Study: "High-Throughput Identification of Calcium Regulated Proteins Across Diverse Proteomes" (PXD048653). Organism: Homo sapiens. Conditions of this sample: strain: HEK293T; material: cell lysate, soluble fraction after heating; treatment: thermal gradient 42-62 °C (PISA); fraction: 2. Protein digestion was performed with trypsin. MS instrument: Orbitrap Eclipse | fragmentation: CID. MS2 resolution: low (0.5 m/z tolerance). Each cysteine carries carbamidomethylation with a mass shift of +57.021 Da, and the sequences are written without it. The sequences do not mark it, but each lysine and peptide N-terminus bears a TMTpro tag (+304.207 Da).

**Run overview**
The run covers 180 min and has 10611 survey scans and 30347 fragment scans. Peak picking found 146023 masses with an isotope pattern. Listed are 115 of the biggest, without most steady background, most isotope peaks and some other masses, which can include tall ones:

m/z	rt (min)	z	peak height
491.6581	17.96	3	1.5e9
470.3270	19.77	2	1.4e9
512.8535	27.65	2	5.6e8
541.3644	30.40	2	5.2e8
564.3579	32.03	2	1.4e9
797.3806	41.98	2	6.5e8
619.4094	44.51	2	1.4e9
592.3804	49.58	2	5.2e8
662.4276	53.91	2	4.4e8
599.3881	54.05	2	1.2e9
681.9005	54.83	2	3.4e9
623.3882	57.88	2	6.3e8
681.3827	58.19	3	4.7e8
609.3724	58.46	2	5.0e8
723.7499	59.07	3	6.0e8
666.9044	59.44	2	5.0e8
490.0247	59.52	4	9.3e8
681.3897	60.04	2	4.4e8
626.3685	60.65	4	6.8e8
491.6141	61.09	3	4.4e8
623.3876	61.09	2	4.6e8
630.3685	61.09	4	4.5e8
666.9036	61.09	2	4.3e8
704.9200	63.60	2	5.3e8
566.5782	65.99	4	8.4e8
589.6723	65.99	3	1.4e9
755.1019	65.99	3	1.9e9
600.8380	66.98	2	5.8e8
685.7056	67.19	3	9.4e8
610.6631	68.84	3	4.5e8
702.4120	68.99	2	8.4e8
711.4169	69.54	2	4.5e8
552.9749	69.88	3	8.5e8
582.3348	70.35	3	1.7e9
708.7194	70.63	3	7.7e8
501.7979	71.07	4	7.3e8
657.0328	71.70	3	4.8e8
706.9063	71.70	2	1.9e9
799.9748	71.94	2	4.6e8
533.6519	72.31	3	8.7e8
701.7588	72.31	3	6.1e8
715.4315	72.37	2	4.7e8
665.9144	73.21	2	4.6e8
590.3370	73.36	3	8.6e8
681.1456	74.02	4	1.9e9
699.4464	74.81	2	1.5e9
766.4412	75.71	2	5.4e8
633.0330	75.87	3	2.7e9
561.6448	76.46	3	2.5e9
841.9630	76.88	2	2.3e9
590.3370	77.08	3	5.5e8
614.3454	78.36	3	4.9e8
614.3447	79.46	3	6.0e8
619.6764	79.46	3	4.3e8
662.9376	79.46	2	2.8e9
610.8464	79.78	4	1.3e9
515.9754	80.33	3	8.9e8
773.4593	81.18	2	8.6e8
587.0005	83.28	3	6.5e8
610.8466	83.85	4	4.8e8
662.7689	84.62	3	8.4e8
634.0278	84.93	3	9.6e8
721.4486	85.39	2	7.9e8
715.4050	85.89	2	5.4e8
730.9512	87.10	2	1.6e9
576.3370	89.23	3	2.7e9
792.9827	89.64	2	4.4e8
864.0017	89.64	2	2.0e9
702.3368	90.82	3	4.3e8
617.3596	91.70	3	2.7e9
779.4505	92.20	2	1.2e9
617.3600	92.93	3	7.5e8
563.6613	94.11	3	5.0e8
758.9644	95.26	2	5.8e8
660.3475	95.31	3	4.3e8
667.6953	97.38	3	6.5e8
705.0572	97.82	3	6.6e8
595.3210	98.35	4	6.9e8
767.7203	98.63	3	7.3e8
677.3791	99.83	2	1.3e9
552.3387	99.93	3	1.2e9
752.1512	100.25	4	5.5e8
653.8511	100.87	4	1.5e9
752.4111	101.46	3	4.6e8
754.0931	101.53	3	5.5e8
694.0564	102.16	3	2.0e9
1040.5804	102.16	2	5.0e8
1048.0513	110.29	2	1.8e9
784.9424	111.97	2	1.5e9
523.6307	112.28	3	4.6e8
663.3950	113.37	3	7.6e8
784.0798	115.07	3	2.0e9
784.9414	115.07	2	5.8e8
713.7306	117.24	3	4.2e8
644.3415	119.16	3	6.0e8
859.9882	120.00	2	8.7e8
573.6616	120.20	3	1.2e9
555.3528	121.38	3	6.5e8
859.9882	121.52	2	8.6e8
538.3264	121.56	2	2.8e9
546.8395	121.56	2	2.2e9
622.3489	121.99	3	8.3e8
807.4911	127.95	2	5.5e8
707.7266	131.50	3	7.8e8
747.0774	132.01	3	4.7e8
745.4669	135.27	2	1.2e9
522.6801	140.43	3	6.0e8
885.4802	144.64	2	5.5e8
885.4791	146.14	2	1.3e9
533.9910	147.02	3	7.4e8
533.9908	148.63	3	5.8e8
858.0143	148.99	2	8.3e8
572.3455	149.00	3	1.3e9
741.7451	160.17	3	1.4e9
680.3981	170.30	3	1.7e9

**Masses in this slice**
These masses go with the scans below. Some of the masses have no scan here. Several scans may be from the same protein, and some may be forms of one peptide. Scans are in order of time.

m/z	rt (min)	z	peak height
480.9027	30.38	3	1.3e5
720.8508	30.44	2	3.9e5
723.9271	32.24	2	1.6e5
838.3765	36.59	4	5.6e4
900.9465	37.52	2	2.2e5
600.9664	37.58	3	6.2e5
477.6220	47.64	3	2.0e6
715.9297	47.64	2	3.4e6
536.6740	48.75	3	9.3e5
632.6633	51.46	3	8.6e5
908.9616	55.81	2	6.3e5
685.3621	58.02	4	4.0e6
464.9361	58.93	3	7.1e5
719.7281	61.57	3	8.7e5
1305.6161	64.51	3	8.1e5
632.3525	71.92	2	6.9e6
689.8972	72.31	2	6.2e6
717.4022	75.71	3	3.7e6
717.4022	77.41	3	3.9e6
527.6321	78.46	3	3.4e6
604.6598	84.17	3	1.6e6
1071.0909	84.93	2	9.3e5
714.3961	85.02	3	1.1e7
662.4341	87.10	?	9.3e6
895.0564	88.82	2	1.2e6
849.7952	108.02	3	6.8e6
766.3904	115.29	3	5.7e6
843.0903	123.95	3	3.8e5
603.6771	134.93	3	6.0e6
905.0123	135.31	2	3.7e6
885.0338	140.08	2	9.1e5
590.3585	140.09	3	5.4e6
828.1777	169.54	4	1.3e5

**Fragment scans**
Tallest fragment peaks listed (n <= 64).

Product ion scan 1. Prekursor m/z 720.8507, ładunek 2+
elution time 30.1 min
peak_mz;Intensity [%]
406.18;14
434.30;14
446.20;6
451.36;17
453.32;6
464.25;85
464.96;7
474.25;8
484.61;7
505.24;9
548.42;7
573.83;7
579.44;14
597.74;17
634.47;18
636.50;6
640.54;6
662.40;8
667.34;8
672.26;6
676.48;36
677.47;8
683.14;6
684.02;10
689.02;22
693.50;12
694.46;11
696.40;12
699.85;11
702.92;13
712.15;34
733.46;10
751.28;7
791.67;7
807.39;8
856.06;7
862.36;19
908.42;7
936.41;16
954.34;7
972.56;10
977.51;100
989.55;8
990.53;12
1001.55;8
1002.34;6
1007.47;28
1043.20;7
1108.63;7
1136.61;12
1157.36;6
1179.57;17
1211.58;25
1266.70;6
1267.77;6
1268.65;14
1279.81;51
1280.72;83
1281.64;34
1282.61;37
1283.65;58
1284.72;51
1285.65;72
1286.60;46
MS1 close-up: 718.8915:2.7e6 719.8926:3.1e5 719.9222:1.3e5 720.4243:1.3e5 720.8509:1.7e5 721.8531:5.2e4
Assignment: EAEVEDMASR, probability 0.99
Explained peaks: y4 = 464.25 | y5 = 579.44 | y7 = 807.39 | y8 = 936.41 | y9 = 1007.47 | b1 = 434.30 | b2 = 505.24 | b3 = 634.47 | b4 = 733.46 | b5 = 862.36 | b6 = 977.51 | b7 = 1108.63 | b8 = 1179.57 | b9 = 1266.70 | y4-H2O = 446.20 | y9-H2O = 989.55 | y9-NH3 = 990.53 | a1 = 406.18 | prec-H2O^2 = 712.15

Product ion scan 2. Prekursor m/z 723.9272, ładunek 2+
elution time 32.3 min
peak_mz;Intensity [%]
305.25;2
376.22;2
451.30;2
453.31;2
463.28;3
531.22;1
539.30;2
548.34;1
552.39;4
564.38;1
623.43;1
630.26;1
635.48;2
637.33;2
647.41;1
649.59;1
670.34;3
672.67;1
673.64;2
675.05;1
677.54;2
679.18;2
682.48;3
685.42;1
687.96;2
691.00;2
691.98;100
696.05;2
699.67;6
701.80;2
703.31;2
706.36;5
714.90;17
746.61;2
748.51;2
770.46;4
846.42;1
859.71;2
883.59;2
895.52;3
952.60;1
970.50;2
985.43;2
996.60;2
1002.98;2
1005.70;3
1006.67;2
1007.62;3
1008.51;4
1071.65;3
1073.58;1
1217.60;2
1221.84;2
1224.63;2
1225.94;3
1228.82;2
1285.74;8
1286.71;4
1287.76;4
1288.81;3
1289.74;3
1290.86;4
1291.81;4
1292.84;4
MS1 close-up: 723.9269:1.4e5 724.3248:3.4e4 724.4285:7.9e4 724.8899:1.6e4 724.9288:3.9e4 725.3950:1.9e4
Assignment: ASTLAM[+15.9949]TK, probability 0.99
Explained peaks: y1 = 451.30 | y2 = 552.39 | y4 = 770.46 | y7 = 1071.65 | b1 = 376.22 | b2 = 463.28 | b4 = 677.54 | b5 = 748.51 | b6 = 895.52 | b7 = 996.60 | y3-NH3 = 682.48 | prec-H2O^2 = 714.90

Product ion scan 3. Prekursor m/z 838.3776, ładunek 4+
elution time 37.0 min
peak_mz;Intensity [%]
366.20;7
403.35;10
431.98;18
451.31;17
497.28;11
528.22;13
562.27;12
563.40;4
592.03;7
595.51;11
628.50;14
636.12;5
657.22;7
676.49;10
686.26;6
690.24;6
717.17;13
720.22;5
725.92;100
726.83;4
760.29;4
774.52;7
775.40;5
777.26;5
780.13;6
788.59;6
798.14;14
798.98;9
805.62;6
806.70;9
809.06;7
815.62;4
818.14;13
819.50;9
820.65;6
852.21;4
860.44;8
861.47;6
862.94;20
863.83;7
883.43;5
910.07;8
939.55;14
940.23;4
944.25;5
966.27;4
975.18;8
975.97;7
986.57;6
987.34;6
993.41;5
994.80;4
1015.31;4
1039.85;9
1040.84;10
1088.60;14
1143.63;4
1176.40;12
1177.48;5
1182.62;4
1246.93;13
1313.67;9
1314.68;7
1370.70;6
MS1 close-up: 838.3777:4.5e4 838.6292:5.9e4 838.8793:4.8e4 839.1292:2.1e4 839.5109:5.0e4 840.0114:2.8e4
Assignment: unassigned

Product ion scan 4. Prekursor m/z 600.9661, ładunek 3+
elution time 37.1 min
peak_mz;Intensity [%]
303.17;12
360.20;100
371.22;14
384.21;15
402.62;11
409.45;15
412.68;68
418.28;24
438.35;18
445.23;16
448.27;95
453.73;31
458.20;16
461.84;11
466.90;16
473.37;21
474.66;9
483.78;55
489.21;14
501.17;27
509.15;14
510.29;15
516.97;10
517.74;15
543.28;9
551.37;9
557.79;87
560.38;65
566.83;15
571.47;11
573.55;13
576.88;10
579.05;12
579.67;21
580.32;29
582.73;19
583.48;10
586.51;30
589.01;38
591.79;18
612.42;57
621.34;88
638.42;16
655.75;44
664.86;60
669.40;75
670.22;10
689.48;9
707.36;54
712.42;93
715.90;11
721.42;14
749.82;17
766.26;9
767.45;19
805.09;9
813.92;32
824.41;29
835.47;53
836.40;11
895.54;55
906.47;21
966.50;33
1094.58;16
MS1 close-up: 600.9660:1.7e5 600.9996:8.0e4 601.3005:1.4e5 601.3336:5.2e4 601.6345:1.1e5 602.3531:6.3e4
Assignment: GFEEGAAQM[+15.9949]SLGQR, probability 0.99
Explained peaks: y2 = 303.17 | y3 = 360.20 | y4 = 473.37 | y5 = 560.38 | y6 = 707.36 | y7 = 835.47 | y7^2 = 418.28 | y8 = 906.47 | y8^2 = 453.73 | y9^2 = 489.21 | y10^2 = 517.74 | b3 = 638.42 | b4 = 767.45 | b5 = 824.41 | b6 = 895.54 | b7 = 966.50 | b7^2 = 483.78 | b8 = 1094.58 | b9^2 = 621.34 | b10^2 = 664.86 | b11^2 = 721.42 | b12^2 = 749.82 | b13^2 = 813.92 | y5-NH3 = 543.28 | b9-H2O^2 = 612.42 | b11-H2O^2 = 712.42 | b13-H2O^2 = 805.09 | y7 13C = 836.40

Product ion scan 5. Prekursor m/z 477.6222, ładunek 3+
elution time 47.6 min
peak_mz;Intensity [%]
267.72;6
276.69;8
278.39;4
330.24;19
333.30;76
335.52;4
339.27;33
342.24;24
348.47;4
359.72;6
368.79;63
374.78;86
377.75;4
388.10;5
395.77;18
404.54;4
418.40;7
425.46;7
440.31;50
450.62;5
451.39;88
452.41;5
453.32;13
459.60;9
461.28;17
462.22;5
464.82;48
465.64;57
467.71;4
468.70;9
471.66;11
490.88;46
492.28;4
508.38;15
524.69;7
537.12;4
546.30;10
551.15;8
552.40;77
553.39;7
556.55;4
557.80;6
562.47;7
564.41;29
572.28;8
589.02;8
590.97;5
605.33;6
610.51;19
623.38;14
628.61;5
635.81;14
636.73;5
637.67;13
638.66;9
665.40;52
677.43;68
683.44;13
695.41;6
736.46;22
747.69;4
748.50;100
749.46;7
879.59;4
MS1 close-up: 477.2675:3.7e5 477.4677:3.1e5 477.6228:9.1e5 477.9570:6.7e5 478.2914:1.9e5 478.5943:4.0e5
Compared with scan 2, this peptide measures about 16.00 Da lighter. Recurring here: that scan's b4, b5, y1 and y2. Moved by the same mass: scan 2's b6 to 879.59.
Assignment: ASTLAMTK, probability 0.98
Explained peaks: y1 = 451.39 | y2 = 552.40 | y2^2 = 276.69 | y3 = 683.44 | y3^2 = 342.24 | y4^2 = 377.75 | b3 = 564.41 | b4 = 677.43 | b4^2 = 339.27 | b5 = 748.50 | b5^2 = 374.78 | b6 = 879.59 | b6^2 = 440.31 | b7^2 = 490.88 | y4-H2O = 736.46 | b3-H2O = 546.30 | b4-H2O^2 = 330.24 | prec-H2O^3 = 471.66 | y1 13C = 452.41 | y2 13C = 553.39 | b5 13C = 749.46

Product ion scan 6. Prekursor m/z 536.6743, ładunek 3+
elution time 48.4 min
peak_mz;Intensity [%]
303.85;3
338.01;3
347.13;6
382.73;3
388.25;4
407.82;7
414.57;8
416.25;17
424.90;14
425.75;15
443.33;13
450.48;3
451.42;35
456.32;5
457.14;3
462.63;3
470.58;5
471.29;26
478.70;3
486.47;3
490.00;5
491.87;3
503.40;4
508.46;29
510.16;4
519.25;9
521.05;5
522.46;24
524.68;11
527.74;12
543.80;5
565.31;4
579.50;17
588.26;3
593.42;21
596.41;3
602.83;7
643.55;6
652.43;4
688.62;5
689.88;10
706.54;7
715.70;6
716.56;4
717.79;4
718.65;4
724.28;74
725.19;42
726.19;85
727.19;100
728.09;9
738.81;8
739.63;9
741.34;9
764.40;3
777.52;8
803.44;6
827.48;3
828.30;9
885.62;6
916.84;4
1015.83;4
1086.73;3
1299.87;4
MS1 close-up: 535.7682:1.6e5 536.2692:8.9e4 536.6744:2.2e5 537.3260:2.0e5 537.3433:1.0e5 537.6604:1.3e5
Assignment: RLQEALAAK, probability 0.99
Explained peaks: y1 = 451.42 | y2 = 522.46 | y3 = 593.42 | y4 = 706.54 | y5 = 777.52 | b4^2 = 416.25 | b6 = 1015.83 | b6^2 = 508.46 | b7 = 1086.73 | b7^2 = 543.80 | b8^2 = 579.50

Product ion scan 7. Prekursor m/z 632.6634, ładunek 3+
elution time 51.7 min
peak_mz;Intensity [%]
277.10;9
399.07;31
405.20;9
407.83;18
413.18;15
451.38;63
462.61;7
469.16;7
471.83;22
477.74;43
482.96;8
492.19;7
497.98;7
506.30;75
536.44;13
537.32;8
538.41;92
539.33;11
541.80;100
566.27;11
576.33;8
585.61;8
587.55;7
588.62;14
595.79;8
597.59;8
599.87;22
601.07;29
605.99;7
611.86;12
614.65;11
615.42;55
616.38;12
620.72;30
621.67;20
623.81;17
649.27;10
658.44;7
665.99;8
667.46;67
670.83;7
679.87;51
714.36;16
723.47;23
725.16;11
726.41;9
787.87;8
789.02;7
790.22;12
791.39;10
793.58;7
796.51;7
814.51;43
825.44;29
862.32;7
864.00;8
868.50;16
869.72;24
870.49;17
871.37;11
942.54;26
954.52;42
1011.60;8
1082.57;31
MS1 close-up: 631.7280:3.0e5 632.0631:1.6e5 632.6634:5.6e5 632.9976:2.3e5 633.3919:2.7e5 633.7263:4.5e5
Assignment: FCNVEGAFESK, probability 0.99
Explained peaks: y1 = 451.38 | y2 = 538.41 | y3 = 667.46 | y4 = 814.51 | y4^2 = 407.83 | y6 = 942.54 | y6^2 = 471.83 | y7^2 = 536.44 | b4 = 825.44 | b5 = 954.52 | b5^2 = 477.74 | b6 = 1011.60 | b6^2 = 506.30 | b7 = 1082.57 | b7^2 = 541.80 | b8^2 = 615.42 | b9^2 = 679.87 | y4-H2O = 796.51 | y5-NH3 = 868.50 | b9-H2O^2 = 670.83 | y2 13C = 539.33

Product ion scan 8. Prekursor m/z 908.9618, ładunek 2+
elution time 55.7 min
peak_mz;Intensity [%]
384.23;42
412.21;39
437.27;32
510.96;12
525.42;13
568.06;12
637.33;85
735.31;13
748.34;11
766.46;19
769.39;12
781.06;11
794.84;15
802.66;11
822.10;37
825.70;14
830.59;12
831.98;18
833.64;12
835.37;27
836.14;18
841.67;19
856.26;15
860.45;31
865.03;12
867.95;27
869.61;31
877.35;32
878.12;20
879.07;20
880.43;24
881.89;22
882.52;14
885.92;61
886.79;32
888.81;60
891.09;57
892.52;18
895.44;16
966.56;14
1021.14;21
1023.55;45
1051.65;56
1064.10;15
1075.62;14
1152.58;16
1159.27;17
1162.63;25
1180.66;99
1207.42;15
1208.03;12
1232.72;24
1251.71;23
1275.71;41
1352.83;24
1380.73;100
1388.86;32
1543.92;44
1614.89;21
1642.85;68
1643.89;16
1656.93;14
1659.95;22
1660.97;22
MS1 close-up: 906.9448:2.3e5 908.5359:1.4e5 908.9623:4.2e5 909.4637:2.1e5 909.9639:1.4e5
Assignment: DFASRGIEM[+15.9949]SEVR, probability 0.95
Explained peaks: y5 = 637.33 | y6 = 766.46 | b7 = 1051.65 | b8 = 1180.66 | b11 = 1543.92 | b12 = 1642.85 | b12^2 = 822.10 | y6-H2O = 748.34 | y9-NH3 = 1075.62 | y11-H2O = 1232.72 | y12-NH3 = 1380.73 | a12 = 1614.89 | b8-H2O or y10-NH3 = 1162.63 | b12 13C = 1643.89

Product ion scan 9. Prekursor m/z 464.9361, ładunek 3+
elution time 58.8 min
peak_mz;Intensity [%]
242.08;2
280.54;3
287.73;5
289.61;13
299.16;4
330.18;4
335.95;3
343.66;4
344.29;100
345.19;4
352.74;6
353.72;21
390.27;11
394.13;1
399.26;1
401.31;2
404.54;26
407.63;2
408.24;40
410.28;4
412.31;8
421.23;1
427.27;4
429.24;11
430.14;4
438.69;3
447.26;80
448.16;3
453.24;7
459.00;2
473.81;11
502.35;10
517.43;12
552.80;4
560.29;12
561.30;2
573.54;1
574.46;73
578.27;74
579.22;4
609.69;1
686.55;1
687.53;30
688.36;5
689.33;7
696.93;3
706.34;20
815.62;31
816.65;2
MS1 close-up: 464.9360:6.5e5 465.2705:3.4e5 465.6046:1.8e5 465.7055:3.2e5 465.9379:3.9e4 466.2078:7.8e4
Assignment: VIGLQMGTNR, probability 0.99
Explained peaks: y3 = 390.27 | y4 = 447.26 | y5 = 578.27 | y5^2 = 289.61 | y6 = 706.34 | y6^2 = 353.72 | y7^2 = 410.28 | y8^2 = 438.69 | b2 = 517.43 | b3 = 574.46 | b4 = 687.53 | b4^2 = 344.29 | b5 = 815.62 | b5^2 = 408.24 | b6^2 = 473.81 | b7^2 = 502.35 | y4-H2O = 429.24 | y5-H2O = 560.29 | y6-NH3 = 689.33 | y7-H2O^2 = 401.31 | y4-H2O 13C = 430.14 | y4 13C = 448.16 | y5-H2O 13C = 561.30 | y5 13C = 579.22 | b5 13C = 816.65

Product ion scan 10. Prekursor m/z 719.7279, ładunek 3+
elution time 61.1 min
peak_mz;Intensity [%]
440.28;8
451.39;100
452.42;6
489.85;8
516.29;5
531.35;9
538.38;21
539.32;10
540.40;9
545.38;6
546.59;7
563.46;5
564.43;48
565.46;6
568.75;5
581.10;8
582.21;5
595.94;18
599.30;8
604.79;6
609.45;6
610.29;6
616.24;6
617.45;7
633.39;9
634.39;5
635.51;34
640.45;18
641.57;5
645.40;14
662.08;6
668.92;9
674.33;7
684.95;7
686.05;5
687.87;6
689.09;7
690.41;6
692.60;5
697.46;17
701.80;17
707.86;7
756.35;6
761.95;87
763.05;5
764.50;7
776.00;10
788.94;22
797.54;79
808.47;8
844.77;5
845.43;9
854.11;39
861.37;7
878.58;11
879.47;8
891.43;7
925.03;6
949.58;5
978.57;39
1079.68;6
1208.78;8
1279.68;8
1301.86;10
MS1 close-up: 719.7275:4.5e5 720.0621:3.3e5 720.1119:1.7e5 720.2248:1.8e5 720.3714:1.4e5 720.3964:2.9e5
Assignment: EQM[+15.9949]VAVTEANEALK, probability 0.99
Explained peaks: y1 = 451.39 | y2 = 564.43 | y3 = 635.51 | y4 = 764.50 | y5 = 878.58 | y6 = 949.58 | b4 = 808.47 | b6 = 978.57 | b6^2 = 489.85 | b7 = 1079.68 | b8 = 1208.78 | b9 = 1279.68 | b10^2 = 697.46 | b11^2 = 761.95 | b12^2 = 797.54 | b13^2 = 854.11 | y3-H2O = 617.45 | b2-NH3 = 545.38 | b8-H2O^2 = 595.94 | y1 13C = 452.42 | y2 13C = 565.46

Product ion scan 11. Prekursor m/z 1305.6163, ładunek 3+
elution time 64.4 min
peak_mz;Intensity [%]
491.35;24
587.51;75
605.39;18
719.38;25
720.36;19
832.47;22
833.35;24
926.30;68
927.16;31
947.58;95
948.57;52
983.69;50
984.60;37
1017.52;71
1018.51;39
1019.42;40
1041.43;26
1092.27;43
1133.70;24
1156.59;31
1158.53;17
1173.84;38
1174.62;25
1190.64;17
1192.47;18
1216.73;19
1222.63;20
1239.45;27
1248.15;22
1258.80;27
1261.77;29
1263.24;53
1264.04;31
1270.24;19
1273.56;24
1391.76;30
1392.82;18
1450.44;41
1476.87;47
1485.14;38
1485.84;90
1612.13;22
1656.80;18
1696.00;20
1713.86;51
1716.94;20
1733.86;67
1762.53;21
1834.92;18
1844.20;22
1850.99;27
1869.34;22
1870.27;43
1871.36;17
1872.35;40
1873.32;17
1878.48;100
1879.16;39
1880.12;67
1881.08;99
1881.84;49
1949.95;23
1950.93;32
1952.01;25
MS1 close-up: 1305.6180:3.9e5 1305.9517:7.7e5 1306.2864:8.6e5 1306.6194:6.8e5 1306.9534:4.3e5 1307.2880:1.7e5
Assignment: ADNNIDANEETLETDDTTICSDRPPENEK, probability 0.99
Explained peaks: y6 = 1017.52 | y7 = 1173.84 | y13 = 1850.99 | y13^2 = 926.30 | y14^2 = 983.69 | y15^2 = 1041.43 | y19^2 = 1263.24 | y23^2 = 1485.14 | b2 = 491.35 | b3 = 605.39 | b4 = 719.38 | b5 = 832.47 | b6 = 947.58 | b13 = 1733.86 | b14 = 1834.92 | b15 = 1949.95 | b19^2 = 1190.64 | b13-NH3 = 1716.94 | b9 or b20-H2O^2 = 1261.77 | b6 13C = 948.57 | b15 13C = 1950.93

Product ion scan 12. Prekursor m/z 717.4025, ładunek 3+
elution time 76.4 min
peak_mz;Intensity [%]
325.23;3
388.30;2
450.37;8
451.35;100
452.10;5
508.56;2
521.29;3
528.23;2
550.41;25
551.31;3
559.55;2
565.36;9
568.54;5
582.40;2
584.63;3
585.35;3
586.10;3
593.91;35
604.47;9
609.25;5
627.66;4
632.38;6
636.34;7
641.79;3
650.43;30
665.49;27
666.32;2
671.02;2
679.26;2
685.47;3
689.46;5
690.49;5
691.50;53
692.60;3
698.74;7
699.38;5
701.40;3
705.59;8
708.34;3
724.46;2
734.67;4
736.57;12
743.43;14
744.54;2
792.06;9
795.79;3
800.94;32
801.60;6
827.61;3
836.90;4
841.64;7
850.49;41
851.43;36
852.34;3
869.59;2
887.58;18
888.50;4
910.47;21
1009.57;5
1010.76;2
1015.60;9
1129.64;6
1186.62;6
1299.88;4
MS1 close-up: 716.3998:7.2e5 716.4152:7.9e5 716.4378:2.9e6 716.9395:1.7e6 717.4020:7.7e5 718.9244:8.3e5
Assignment: TN[+0.9840]GLPVQNGIDADVK, probability 0.95
Explained peaks: y1 = 451.35 | y2 = 550.41 | y3 = 665.49 | y4 = 736.57 | y8^2 = 568.54 | y9^2 = 632.38 | b2 = 521.29 | b4 = 691.50 | b6 = 887.58 | b7 = 1015.60 | b8 = 1129.64 | b8^2 = 565.36 | b9 = 1186.62 | b9^2 = 593.91 | b10 = 1299.88 | b10^2 = 650.43 | b12^2 = 743.43 | b13^2 = 800.94 | b14^2 = 850.49 | b6-H2O = 869.59 | b13-H2O^2 = 792.06 | y2 13C = 551.31 | y3 13C = 666.32 | b4 13C = 692.60 | b6 13C = 888.50

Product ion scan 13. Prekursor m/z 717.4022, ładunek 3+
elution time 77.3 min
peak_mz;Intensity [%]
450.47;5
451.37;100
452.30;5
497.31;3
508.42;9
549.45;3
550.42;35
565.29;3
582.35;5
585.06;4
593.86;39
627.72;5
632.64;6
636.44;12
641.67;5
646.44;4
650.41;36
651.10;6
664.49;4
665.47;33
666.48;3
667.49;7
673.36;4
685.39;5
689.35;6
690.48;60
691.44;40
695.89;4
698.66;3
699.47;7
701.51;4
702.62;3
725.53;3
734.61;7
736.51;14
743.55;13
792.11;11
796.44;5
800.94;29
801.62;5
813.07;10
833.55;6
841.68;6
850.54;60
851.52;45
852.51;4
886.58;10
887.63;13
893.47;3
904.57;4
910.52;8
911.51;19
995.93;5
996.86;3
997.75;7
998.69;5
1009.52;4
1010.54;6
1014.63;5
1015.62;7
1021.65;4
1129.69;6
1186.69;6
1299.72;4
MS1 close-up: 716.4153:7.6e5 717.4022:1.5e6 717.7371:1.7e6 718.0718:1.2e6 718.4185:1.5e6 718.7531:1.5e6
Same precursor as scan 12. The peaks in common include scan 12's b12^2, b13^2, b14^2, y1, y2, y3, y4 and y9^2.
Assignment: TN[+0.9840]GLPVQNGIDADVK, probability 0.85 / TNGLPVQN[+0.9840]GIDADVK, probability 0.10
Explained peaks, taking the likeliest candidate: y1 = 451.37 | y2 = 550.42 | y3 = 665.47 | y4 = 736.51 | y5 = 851.52 | y7 = 1021.65 | y9^2 = 632.64 | b6 = 887.63 | b7 = 1015.62 | b7^2 = 508.42 | b8 = 1129.69 | b9 = 1186.69 | b9^2 = 593.86 | b10 = 1299.72 | b10^2 = 650.41 | b12^2 = 743.55 | b13^2 = 800.94 | b14^2 = 850.54 | y5-H2O = 833.55 | b13-H2O^2 = 792.11 | y1 13C = 452.30 | y3 13C = 666.48 | y5 13C = 852.51

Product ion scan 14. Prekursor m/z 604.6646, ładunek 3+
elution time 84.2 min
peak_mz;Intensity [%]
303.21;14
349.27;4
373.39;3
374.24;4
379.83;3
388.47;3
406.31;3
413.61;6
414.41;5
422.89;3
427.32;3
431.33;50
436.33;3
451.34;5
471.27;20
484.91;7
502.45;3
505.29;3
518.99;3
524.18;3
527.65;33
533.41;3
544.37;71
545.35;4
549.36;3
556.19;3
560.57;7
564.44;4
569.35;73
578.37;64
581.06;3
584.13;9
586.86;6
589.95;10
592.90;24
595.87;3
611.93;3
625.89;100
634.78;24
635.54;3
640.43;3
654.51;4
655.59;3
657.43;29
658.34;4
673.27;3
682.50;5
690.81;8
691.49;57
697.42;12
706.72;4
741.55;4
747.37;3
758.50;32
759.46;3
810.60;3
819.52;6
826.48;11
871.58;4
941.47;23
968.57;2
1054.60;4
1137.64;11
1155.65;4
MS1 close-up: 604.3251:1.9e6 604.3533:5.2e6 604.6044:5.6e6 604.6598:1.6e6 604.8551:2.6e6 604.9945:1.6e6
Assignment: TYQEDLTLLQQR, probability 0.99
Explained peaks: y2 = 303.21 | y3 = 431.33 | y4 = 544.37 | y5 = 657.43 | y6 = 758.50 | y6^2 = 379.83 | y7 = 871.58 | y7^2 = 436.33 | b1 = 406.31 | b2 = 569.35 | b3 = 697.42 | b4 = 826.48 | b5 = 941.47 | b5^2 = 471.27 | b6 = 1054.60 | b6^2 = 527.65 | b7 = 1155.65 | b7^2 = 578.37 | b8^2 = 634.78 | b9^2 = 691.49 | b11^2 = 819.52 | y5-NH3 = 640.43 | y8-H2O = 968.57 | b7-H2O = 1137.64 | b8-H2O^2 = 625.89 | y4 13C = 545.35 | y5 13C = 658.34 | y6 13C = 759.46

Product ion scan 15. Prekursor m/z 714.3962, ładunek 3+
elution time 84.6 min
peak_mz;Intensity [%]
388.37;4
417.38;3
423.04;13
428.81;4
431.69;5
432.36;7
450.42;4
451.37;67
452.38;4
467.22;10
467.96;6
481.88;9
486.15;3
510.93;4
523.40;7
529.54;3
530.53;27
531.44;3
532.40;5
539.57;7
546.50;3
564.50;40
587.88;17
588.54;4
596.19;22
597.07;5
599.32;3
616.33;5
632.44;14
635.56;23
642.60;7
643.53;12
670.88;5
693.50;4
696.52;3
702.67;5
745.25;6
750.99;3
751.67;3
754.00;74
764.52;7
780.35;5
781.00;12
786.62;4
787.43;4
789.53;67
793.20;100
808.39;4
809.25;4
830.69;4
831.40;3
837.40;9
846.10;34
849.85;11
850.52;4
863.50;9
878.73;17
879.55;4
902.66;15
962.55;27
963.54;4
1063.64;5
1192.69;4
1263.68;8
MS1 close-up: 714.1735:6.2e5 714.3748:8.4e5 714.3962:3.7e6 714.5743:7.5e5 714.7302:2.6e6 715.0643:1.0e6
Against scan 10, this peptide measures about 16.00 Da lighter. Recurring here: that scan's y1, y2, y3, y4 and y5. Shifted by that mass, divided by the ion's charge: scan 10's b6 to 962.55, b6^2 to 481.88, b7 to 1063.64, b8 to 1192.69, b9 to 1263.68.
Assignment: EQMVAVTEANEALK, probability 0.99
Explained peaks: y1 = 451.37 | y2 = 564.50 | y3 = 635.56 | y4 = 764.52 | y5 = 878.73 | b3 = 693.50 | b5 = 863.50 | b6 = 962.55 | b6^2 = 481.88 | b7 = 1063.64 | b7^2 = 532.40 | b8 = 1192.69 | b9 = 1263.68 | b9^2 = 632.44 | b11^2 = 754.00 | b12^2 = 789.53 | b13^2 = 846.10 | b8-H2O^2 = 587.88 | y1 13C = 452.38 | y5 13C = 879.55 | b6 13C = 963.54

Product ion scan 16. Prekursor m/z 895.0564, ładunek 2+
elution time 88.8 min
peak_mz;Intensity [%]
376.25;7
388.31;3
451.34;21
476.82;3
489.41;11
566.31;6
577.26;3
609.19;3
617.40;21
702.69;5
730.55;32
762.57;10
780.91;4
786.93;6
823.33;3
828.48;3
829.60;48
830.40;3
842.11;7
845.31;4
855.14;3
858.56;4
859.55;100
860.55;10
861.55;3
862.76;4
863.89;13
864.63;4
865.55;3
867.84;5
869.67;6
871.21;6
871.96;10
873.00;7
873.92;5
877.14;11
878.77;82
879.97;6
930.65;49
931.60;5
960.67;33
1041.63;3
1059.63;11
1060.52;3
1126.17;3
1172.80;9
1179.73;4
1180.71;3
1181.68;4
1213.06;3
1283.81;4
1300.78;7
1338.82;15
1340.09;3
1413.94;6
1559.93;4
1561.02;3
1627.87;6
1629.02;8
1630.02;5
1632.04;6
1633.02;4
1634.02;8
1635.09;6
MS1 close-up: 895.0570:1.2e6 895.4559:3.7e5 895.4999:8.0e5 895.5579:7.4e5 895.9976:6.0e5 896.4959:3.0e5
Assignment: AIQIVTPPVDK, probability 0.99
Explained peaks: y1 = 451.34 | y2 = 566.31 | y4 = 762.57 | y5 = 859.55 | y6 = 960.67 | y7 = 1059.63 | y8 = 1172.80 | y9 = 1300.78 | y10 = 1413.94 | b1 = 376.25 | b2 = 489.41 | b3 = 617.40 | b4 = 730.55 | b5 = 829.60 | b6 = 930.65 | b10 = 1338.82 | y7-H2O = 1041.63 | y9-NH3 = 1283.81 | y5 13C = 860.55 | b6 13C = 931.60 | y7 13C = 1060.52

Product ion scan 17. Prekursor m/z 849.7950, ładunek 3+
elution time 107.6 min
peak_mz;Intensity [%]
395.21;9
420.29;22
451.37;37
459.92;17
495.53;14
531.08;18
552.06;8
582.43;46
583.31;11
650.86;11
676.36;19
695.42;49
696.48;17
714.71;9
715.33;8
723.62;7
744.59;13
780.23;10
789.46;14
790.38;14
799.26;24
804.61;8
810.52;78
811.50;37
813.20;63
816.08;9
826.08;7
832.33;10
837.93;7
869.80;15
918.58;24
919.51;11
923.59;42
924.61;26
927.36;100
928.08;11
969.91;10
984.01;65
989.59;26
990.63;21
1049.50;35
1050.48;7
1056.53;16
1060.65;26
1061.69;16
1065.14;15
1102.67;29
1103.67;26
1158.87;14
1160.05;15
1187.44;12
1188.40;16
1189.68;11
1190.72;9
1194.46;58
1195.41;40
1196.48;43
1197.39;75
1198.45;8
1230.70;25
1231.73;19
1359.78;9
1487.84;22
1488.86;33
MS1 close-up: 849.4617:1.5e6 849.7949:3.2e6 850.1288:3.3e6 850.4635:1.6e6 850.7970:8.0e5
Assignment: DQQLEALQQEHLDLMK, probability 0.99
Explained peaks: y1 = 451.37 | y2 = 582.43 | y3 = 695.42 | y4 = 810.52 | y5 = 923.59 | y6 = 1060.65 | y6^2 = 531.08 | y7 = 1189.68 | y9^2 = 723.62 | y10^2 = 780.23 | b1 = 420.29 | b3 = 676.36 | b4 = 789.46 | b5 = 918.58 | b5^2 = 459.92 | b6 = 989.59 | b7 = 1102.67 | b8 = 1230.70 | b10 = 1487.84 | b10^2 = 744.59 | b11^2 = 813.20 | b12^2 = 869.80 | b13^2 = 927.36 | b14^2 = 984.01 | b15^2 = 1049.50 | y2 13C = 583.31 | y3 13C = 696.48 | y4 13C = 811.50 | b5 13C = 919.51 | y5 13C = 924.61 | b6 13C = 990.63 | y6 13C = 1061.69 | y7 13C = 1190.72 | b8 13C = 1231.73

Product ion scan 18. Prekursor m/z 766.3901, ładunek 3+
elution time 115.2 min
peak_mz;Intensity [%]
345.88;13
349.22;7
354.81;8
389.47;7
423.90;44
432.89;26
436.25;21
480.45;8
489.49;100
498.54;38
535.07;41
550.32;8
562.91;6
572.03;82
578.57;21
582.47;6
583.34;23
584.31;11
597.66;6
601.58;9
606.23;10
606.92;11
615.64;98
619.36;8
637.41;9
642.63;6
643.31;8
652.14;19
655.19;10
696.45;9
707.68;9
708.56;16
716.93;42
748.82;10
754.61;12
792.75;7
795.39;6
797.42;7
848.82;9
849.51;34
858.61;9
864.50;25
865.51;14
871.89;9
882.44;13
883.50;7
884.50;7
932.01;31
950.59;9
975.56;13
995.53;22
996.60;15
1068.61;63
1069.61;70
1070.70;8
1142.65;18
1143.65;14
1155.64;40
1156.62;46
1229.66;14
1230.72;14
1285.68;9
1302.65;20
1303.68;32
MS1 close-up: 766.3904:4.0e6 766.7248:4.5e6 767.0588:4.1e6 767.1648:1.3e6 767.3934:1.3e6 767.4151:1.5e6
Assignment: SASSASSLFSPSSTLFSSSR, probability 0.99
Explained peaks: y3 = 349.22 | y4 = 436.25 | y5 = 583.34 | y6 = 696.45 | y7 = 797.42 | y8 = 884.50 | y10 = 1068.61 | y10^2 = 535.07 | y11 = 1155.64 | y11^2 = 578.57 | y12 = 1302.65 | y12^2 = 652.14 | b3 = 550.32 | b4 = 637.41 | b7 = 882.44 | b8 = 995.53 | b8^2 = 498.54 | b9 = 1142.65 | b9^2 = 572.03 | b10 = 1229.66 | b10^2 = 615.64 | b12^2 = 707.68 | y12-NH3 = 1285.68 | b4-H2O = 619.36 | b7-H2O = 864.50 | y13^2 or b5 = 708.56 | y5 13C = 584.31 | b7-H2O 13C = 865.51 | b7 13C = 883.50 | b8 13C = 996.60 | b9 13C = 1143.65

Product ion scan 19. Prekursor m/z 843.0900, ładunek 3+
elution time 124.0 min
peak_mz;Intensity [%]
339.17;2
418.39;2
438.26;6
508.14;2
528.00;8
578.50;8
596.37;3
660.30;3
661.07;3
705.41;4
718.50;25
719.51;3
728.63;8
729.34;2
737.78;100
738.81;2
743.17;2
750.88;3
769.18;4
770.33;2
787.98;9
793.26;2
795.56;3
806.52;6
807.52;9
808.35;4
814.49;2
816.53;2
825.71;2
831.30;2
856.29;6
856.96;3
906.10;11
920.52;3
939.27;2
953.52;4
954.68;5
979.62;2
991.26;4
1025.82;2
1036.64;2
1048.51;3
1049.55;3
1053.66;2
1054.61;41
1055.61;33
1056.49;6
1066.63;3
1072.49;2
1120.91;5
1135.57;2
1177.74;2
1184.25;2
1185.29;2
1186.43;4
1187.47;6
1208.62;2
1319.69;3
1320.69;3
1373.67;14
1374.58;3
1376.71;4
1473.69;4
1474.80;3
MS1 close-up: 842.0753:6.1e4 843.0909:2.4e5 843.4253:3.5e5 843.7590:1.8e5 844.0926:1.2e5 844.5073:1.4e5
Assignment: LSWDFTPGPSSGASQCTGVLR, probability 0.99
Explained peaks: y6 = 705.41 | y8 = 920.52 | y10 = 1048.51 | y11 = 1135.57 | y13 = 1319.69 | y13^2 = 660.30 | y14 = 1376.71 | y15 = 1473.69 | y15^2 = 737.78 | y16^2 = 787.98 | b1 = 418.39 | b4 = 806.52 | b5 = 953.52 | b6 = 1054.61 | b8 = 1208.62 | b6-H2O = 1036.64 | y15 13C = 1474.80

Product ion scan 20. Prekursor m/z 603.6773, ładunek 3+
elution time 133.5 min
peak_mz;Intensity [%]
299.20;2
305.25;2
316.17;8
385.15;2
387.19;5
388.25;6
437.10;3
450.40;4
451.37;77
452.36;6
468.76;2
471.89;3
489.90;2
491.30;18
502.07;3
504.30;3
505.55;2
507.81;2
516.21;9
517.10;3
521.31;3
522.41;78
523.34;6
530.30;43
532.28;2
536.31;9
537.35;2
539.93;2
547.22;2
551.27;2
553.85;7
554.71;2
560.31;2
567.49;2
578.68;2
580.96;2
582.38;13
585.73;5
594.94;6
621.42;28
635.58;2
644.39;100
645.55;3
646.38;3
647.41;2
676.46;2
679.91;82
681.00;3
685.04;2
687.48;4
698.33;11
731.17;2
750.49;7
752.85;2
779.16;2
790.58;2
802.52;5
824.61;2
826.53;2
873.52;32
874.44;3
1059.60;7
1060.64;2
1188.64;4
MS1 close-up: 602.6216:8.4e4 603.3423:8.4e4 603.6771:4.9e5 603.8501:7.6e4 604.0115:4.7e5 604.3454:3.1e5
Assignment: WPVDAWEVAK, probability 0.99
Explained peaks: y1 = 451.37 | y2 = 522.41 | y3 = 621.42 | y4 = 750.49 | y5^2 = 468.76 | b1 = 491.30 | b3 = 687.48 | b4 = 802.52 | b5 = 873.52 | b6 = 1059.60 | b6^2 = 530.30 | b7 = 1188.64 | b7^2 = 594.94 | b8^2 = 644.39 | b9^2 = 679.91 | b6-H2O^2 = 521.31 | a2 = 560.31 | y1 13C = 452.36 | y2 13C = 523.34 | b5 13C = 874.44 | b6 13C = 1060.64

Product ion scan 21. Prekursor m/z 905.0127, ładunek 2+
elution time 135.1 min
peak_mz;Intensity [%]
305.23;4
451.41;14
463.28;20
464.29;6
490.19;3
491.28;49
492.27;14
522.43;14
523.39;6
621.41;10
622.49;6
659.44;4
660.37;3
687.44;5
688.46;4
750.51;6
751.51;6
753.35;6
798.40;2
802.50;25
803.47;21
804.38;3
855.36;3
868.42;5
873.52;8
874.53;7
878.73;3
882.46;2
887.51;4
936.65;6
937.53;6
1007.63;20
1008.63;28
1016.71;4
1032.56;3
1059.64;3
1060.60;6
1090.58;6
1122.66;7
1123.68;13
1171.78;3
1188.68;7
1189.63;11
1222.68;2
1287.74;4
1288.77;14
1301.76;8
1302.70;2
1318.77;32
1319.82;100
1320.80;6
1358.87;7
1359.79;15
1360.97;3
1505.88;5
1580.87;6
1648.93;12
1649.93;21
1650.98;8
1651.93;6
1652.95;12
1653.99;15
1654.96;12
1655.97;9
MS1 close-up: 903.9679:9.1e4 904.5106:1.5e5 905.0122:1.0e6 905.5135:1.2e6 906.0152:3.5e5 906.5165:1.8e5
Same neutral mass as scan 20, in a different charge state, but 2 min later. The peaks in common include that scan's b4, b5, b6, b7, y1, y2, y3 and y4.
Assignment: WPVDAWEVAK, probability 0.99
Explained peaks: y1 = 451.41 | y2 = 522.43 | y3 = 621.41 | y4 = 750.51 | y5 = 936.65 | y6 = 1007.63 | y7 = 1122.66 | y9 = 1318.77 | b1 = 491.28 | b3 = 687.44 | b4 = 802.50 | b5 = 873.52 | b6 = 1059.64 | b7 = 1188.68 | b8 = 1287.74 | b9 = 1358.87 | y9-NH3 = 1301.76 | a1 = 463.28 | a3 = 659.44 | b1 13C = 492.27 | y2 13C = 523.39 | y9-NH3 13C = 1302.70

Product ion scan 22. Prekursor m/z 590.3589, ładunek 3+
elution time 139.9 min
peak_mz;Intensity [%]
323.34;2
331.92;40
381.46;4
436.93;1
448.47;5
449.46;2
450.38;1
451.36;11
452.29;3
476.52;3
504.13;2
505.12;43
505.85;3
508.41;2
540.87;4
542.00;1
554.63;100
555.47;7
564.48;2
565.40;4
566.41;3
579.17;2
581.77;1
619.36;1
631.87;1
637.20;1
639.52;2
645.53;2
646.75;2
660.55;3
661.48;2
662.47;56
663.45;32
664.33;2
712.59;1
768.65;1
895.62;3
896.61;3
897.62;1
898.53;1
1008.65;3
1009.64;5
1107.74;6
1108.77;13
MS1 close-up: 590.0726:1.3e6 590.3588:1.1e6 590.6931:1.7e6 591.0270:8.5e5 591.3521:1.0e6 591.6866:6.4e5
Assignment: FLCIGLVPNK, probability 0.99
Explained peaks: y1 = 451.36 | y3 = 662.47 | y3^2 = 331.92 | y4^2 = 381.46 | b5 = 895.62 | b5^2 = 448.47 | b6 = 1008.65 | b6^2 = 505.12 | b7 = 1107.74 | b7^2 = 554.63

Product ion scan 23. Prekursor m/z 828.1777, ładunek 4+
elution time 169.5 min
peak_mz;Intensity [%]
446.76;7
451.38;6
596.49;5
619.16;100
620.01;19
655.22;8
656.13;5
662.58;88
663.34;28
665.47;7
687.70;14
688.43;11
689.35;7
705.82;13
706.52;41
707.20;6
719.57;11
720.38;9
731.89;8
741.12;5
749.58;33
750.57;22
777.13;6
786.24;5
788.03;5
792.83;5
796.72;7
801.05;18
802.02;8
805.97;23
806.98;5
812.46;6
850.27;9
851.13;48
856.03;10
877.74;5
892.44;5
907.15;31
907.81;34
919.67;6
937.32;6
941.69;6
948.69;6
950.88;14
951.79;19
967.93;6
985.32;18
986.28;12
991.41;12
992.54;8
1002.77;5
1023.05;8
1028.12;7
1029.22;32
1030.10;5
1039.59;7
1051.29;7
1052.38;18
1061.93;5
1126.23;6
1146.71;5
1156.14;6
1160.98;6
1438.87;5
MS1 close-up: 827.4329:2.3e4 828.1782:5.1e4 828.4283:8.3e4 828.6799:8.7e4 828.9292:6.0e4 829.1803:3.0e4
Assignment: SESGGLGVSMVEYVLSSSPGDSCLRK, probability 0.99
Explained peaks: y1 = 451.38 | y9^2 = 662.58 | y10^2 = 705.82 | y11^2 = 749.58 | y12^2 = 805.97 | y14^2 = 937.32 | y16^2 = 1051.29 | b4 = 665.47 | b7 = 892.44 | b8 = 991.41 | b12^2 = 719.57 | b13^2 = 801.05 | b14^2 = 850.27 | b15^2 = 907.15 | b16^2 = 950.88 | b17-H2O^2 = 985.32 | y8^2 or y14-H2O^3 = 619.16 | b8 13C = 992.54

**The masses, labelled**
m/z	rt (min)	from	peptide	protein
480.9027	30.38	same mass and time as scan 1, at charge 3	EAEVEDMASR	PCNT
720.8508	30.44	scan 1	EAEVEDMASR	PCNT
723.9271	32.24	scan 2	ASTLAM[+15.9949]TK	GOLGA3
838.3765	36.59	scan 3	unknown	-
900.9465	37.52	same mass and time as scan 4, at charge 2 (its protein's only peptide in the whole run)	GFEEGAAQM[+15.9949]SLGQR	FKBP1B (rests on one peptide)
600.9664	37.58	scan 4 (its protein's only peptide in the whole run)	GFEEGAAQM[+15.9949]SLGQR	FKBP1B (rests on one peptide)
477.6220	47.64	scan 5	ASTLAMTK	GOLGA3
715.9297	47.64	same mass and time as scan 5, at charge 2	ASTLAMTK	GOLGA3
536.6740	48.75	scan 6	RLQEALAAK	GOLGA3
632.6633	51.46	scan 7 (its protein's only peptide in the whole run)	FCNVEGAFESK	DPYSL3 (rests on one peptide)
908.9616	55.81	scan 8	DFASRGIEM[+15.9949]SEVR	DLD
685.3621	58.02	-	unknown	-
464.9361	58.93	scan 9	VIGLQMGTNR	TAGLN2
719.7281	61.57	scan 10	EQM[+15.9949]VAVTEANEALK	GOLGA3
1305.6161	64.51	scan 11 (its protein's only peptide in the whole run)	ADNNIDANEETLETDDTTICSDRPPENEK	ATF7IP (rests on one peptide)
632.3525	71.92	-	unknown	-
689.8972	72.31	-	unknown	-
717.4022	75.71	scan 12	TN[+0.9840]GLPVQNGIDADVK	PUM1
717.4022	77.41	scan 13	TN[+0.9840]GLPVQNGIDADVK (site uncertain)	PUM1
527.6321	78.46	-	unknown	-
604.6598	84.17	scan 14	TYQEDLTLLQQR	PCNT
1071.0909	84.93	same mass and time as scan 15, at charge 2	EQMVAVTEANEALK	GOLGA3
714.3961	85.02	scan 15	EQMVAVTEANEALK	GOLGA3
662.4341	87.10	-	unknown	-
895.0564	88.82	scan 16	AIQIVTPPVDK	CASP10
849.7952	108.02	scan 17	DQQLEALQQEHLDLMK	GOLGA3
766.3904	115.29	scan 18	SASSASSLFSPSSTLFSSSR	PUM1
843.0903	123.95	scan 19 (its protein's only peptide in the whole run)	LSWDFTPGPSSGASQCTGVLR	KHNYN (rests on one peptide)
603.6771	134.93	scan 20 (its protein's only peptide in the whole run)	WPVDAWEVAK	CXorf38 (rests on one peptide)
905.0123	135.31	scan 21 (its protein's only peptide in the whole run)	WPVDAWEVAK	CXorf38 (rests on one peptide)
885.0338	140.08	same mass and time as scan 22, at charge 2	FLCIGLVPNK	CASP10
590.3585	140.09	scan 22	FLCIGLVPNK	CASP10
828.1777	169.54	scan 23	SESGGLGVSMVEYVLSSSPGDSCLRK	PUM1

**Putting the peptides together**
- Scans 1 and 14: 2 peptides of Pericentrin (PCNT, O95613). These scans cover residues 533-544 and 1846-1855 of its 3336 residues.
- Scans 2, 5, 6, 10, 15 and 17: 4 peptides of Golgin subfamily A member 3 (GOLGA3, Q08378). These scans cover residues 201-208, 709-724, 944-957 and 1009-1017 of its 1498 residues.
- Scans 12, 13, 18 and 23: 3 peptides of Pumilio homolog 1 (PUM1, Q14671). These scans cover residues 212-237, 279-293 and 797-816 of its 1186 residues.
- Scans 16 and 22: 2 peptides of Caspase-10 (CASP10, Q92851). These scans cover residues 41-50 and 193-203 of its 521 residues.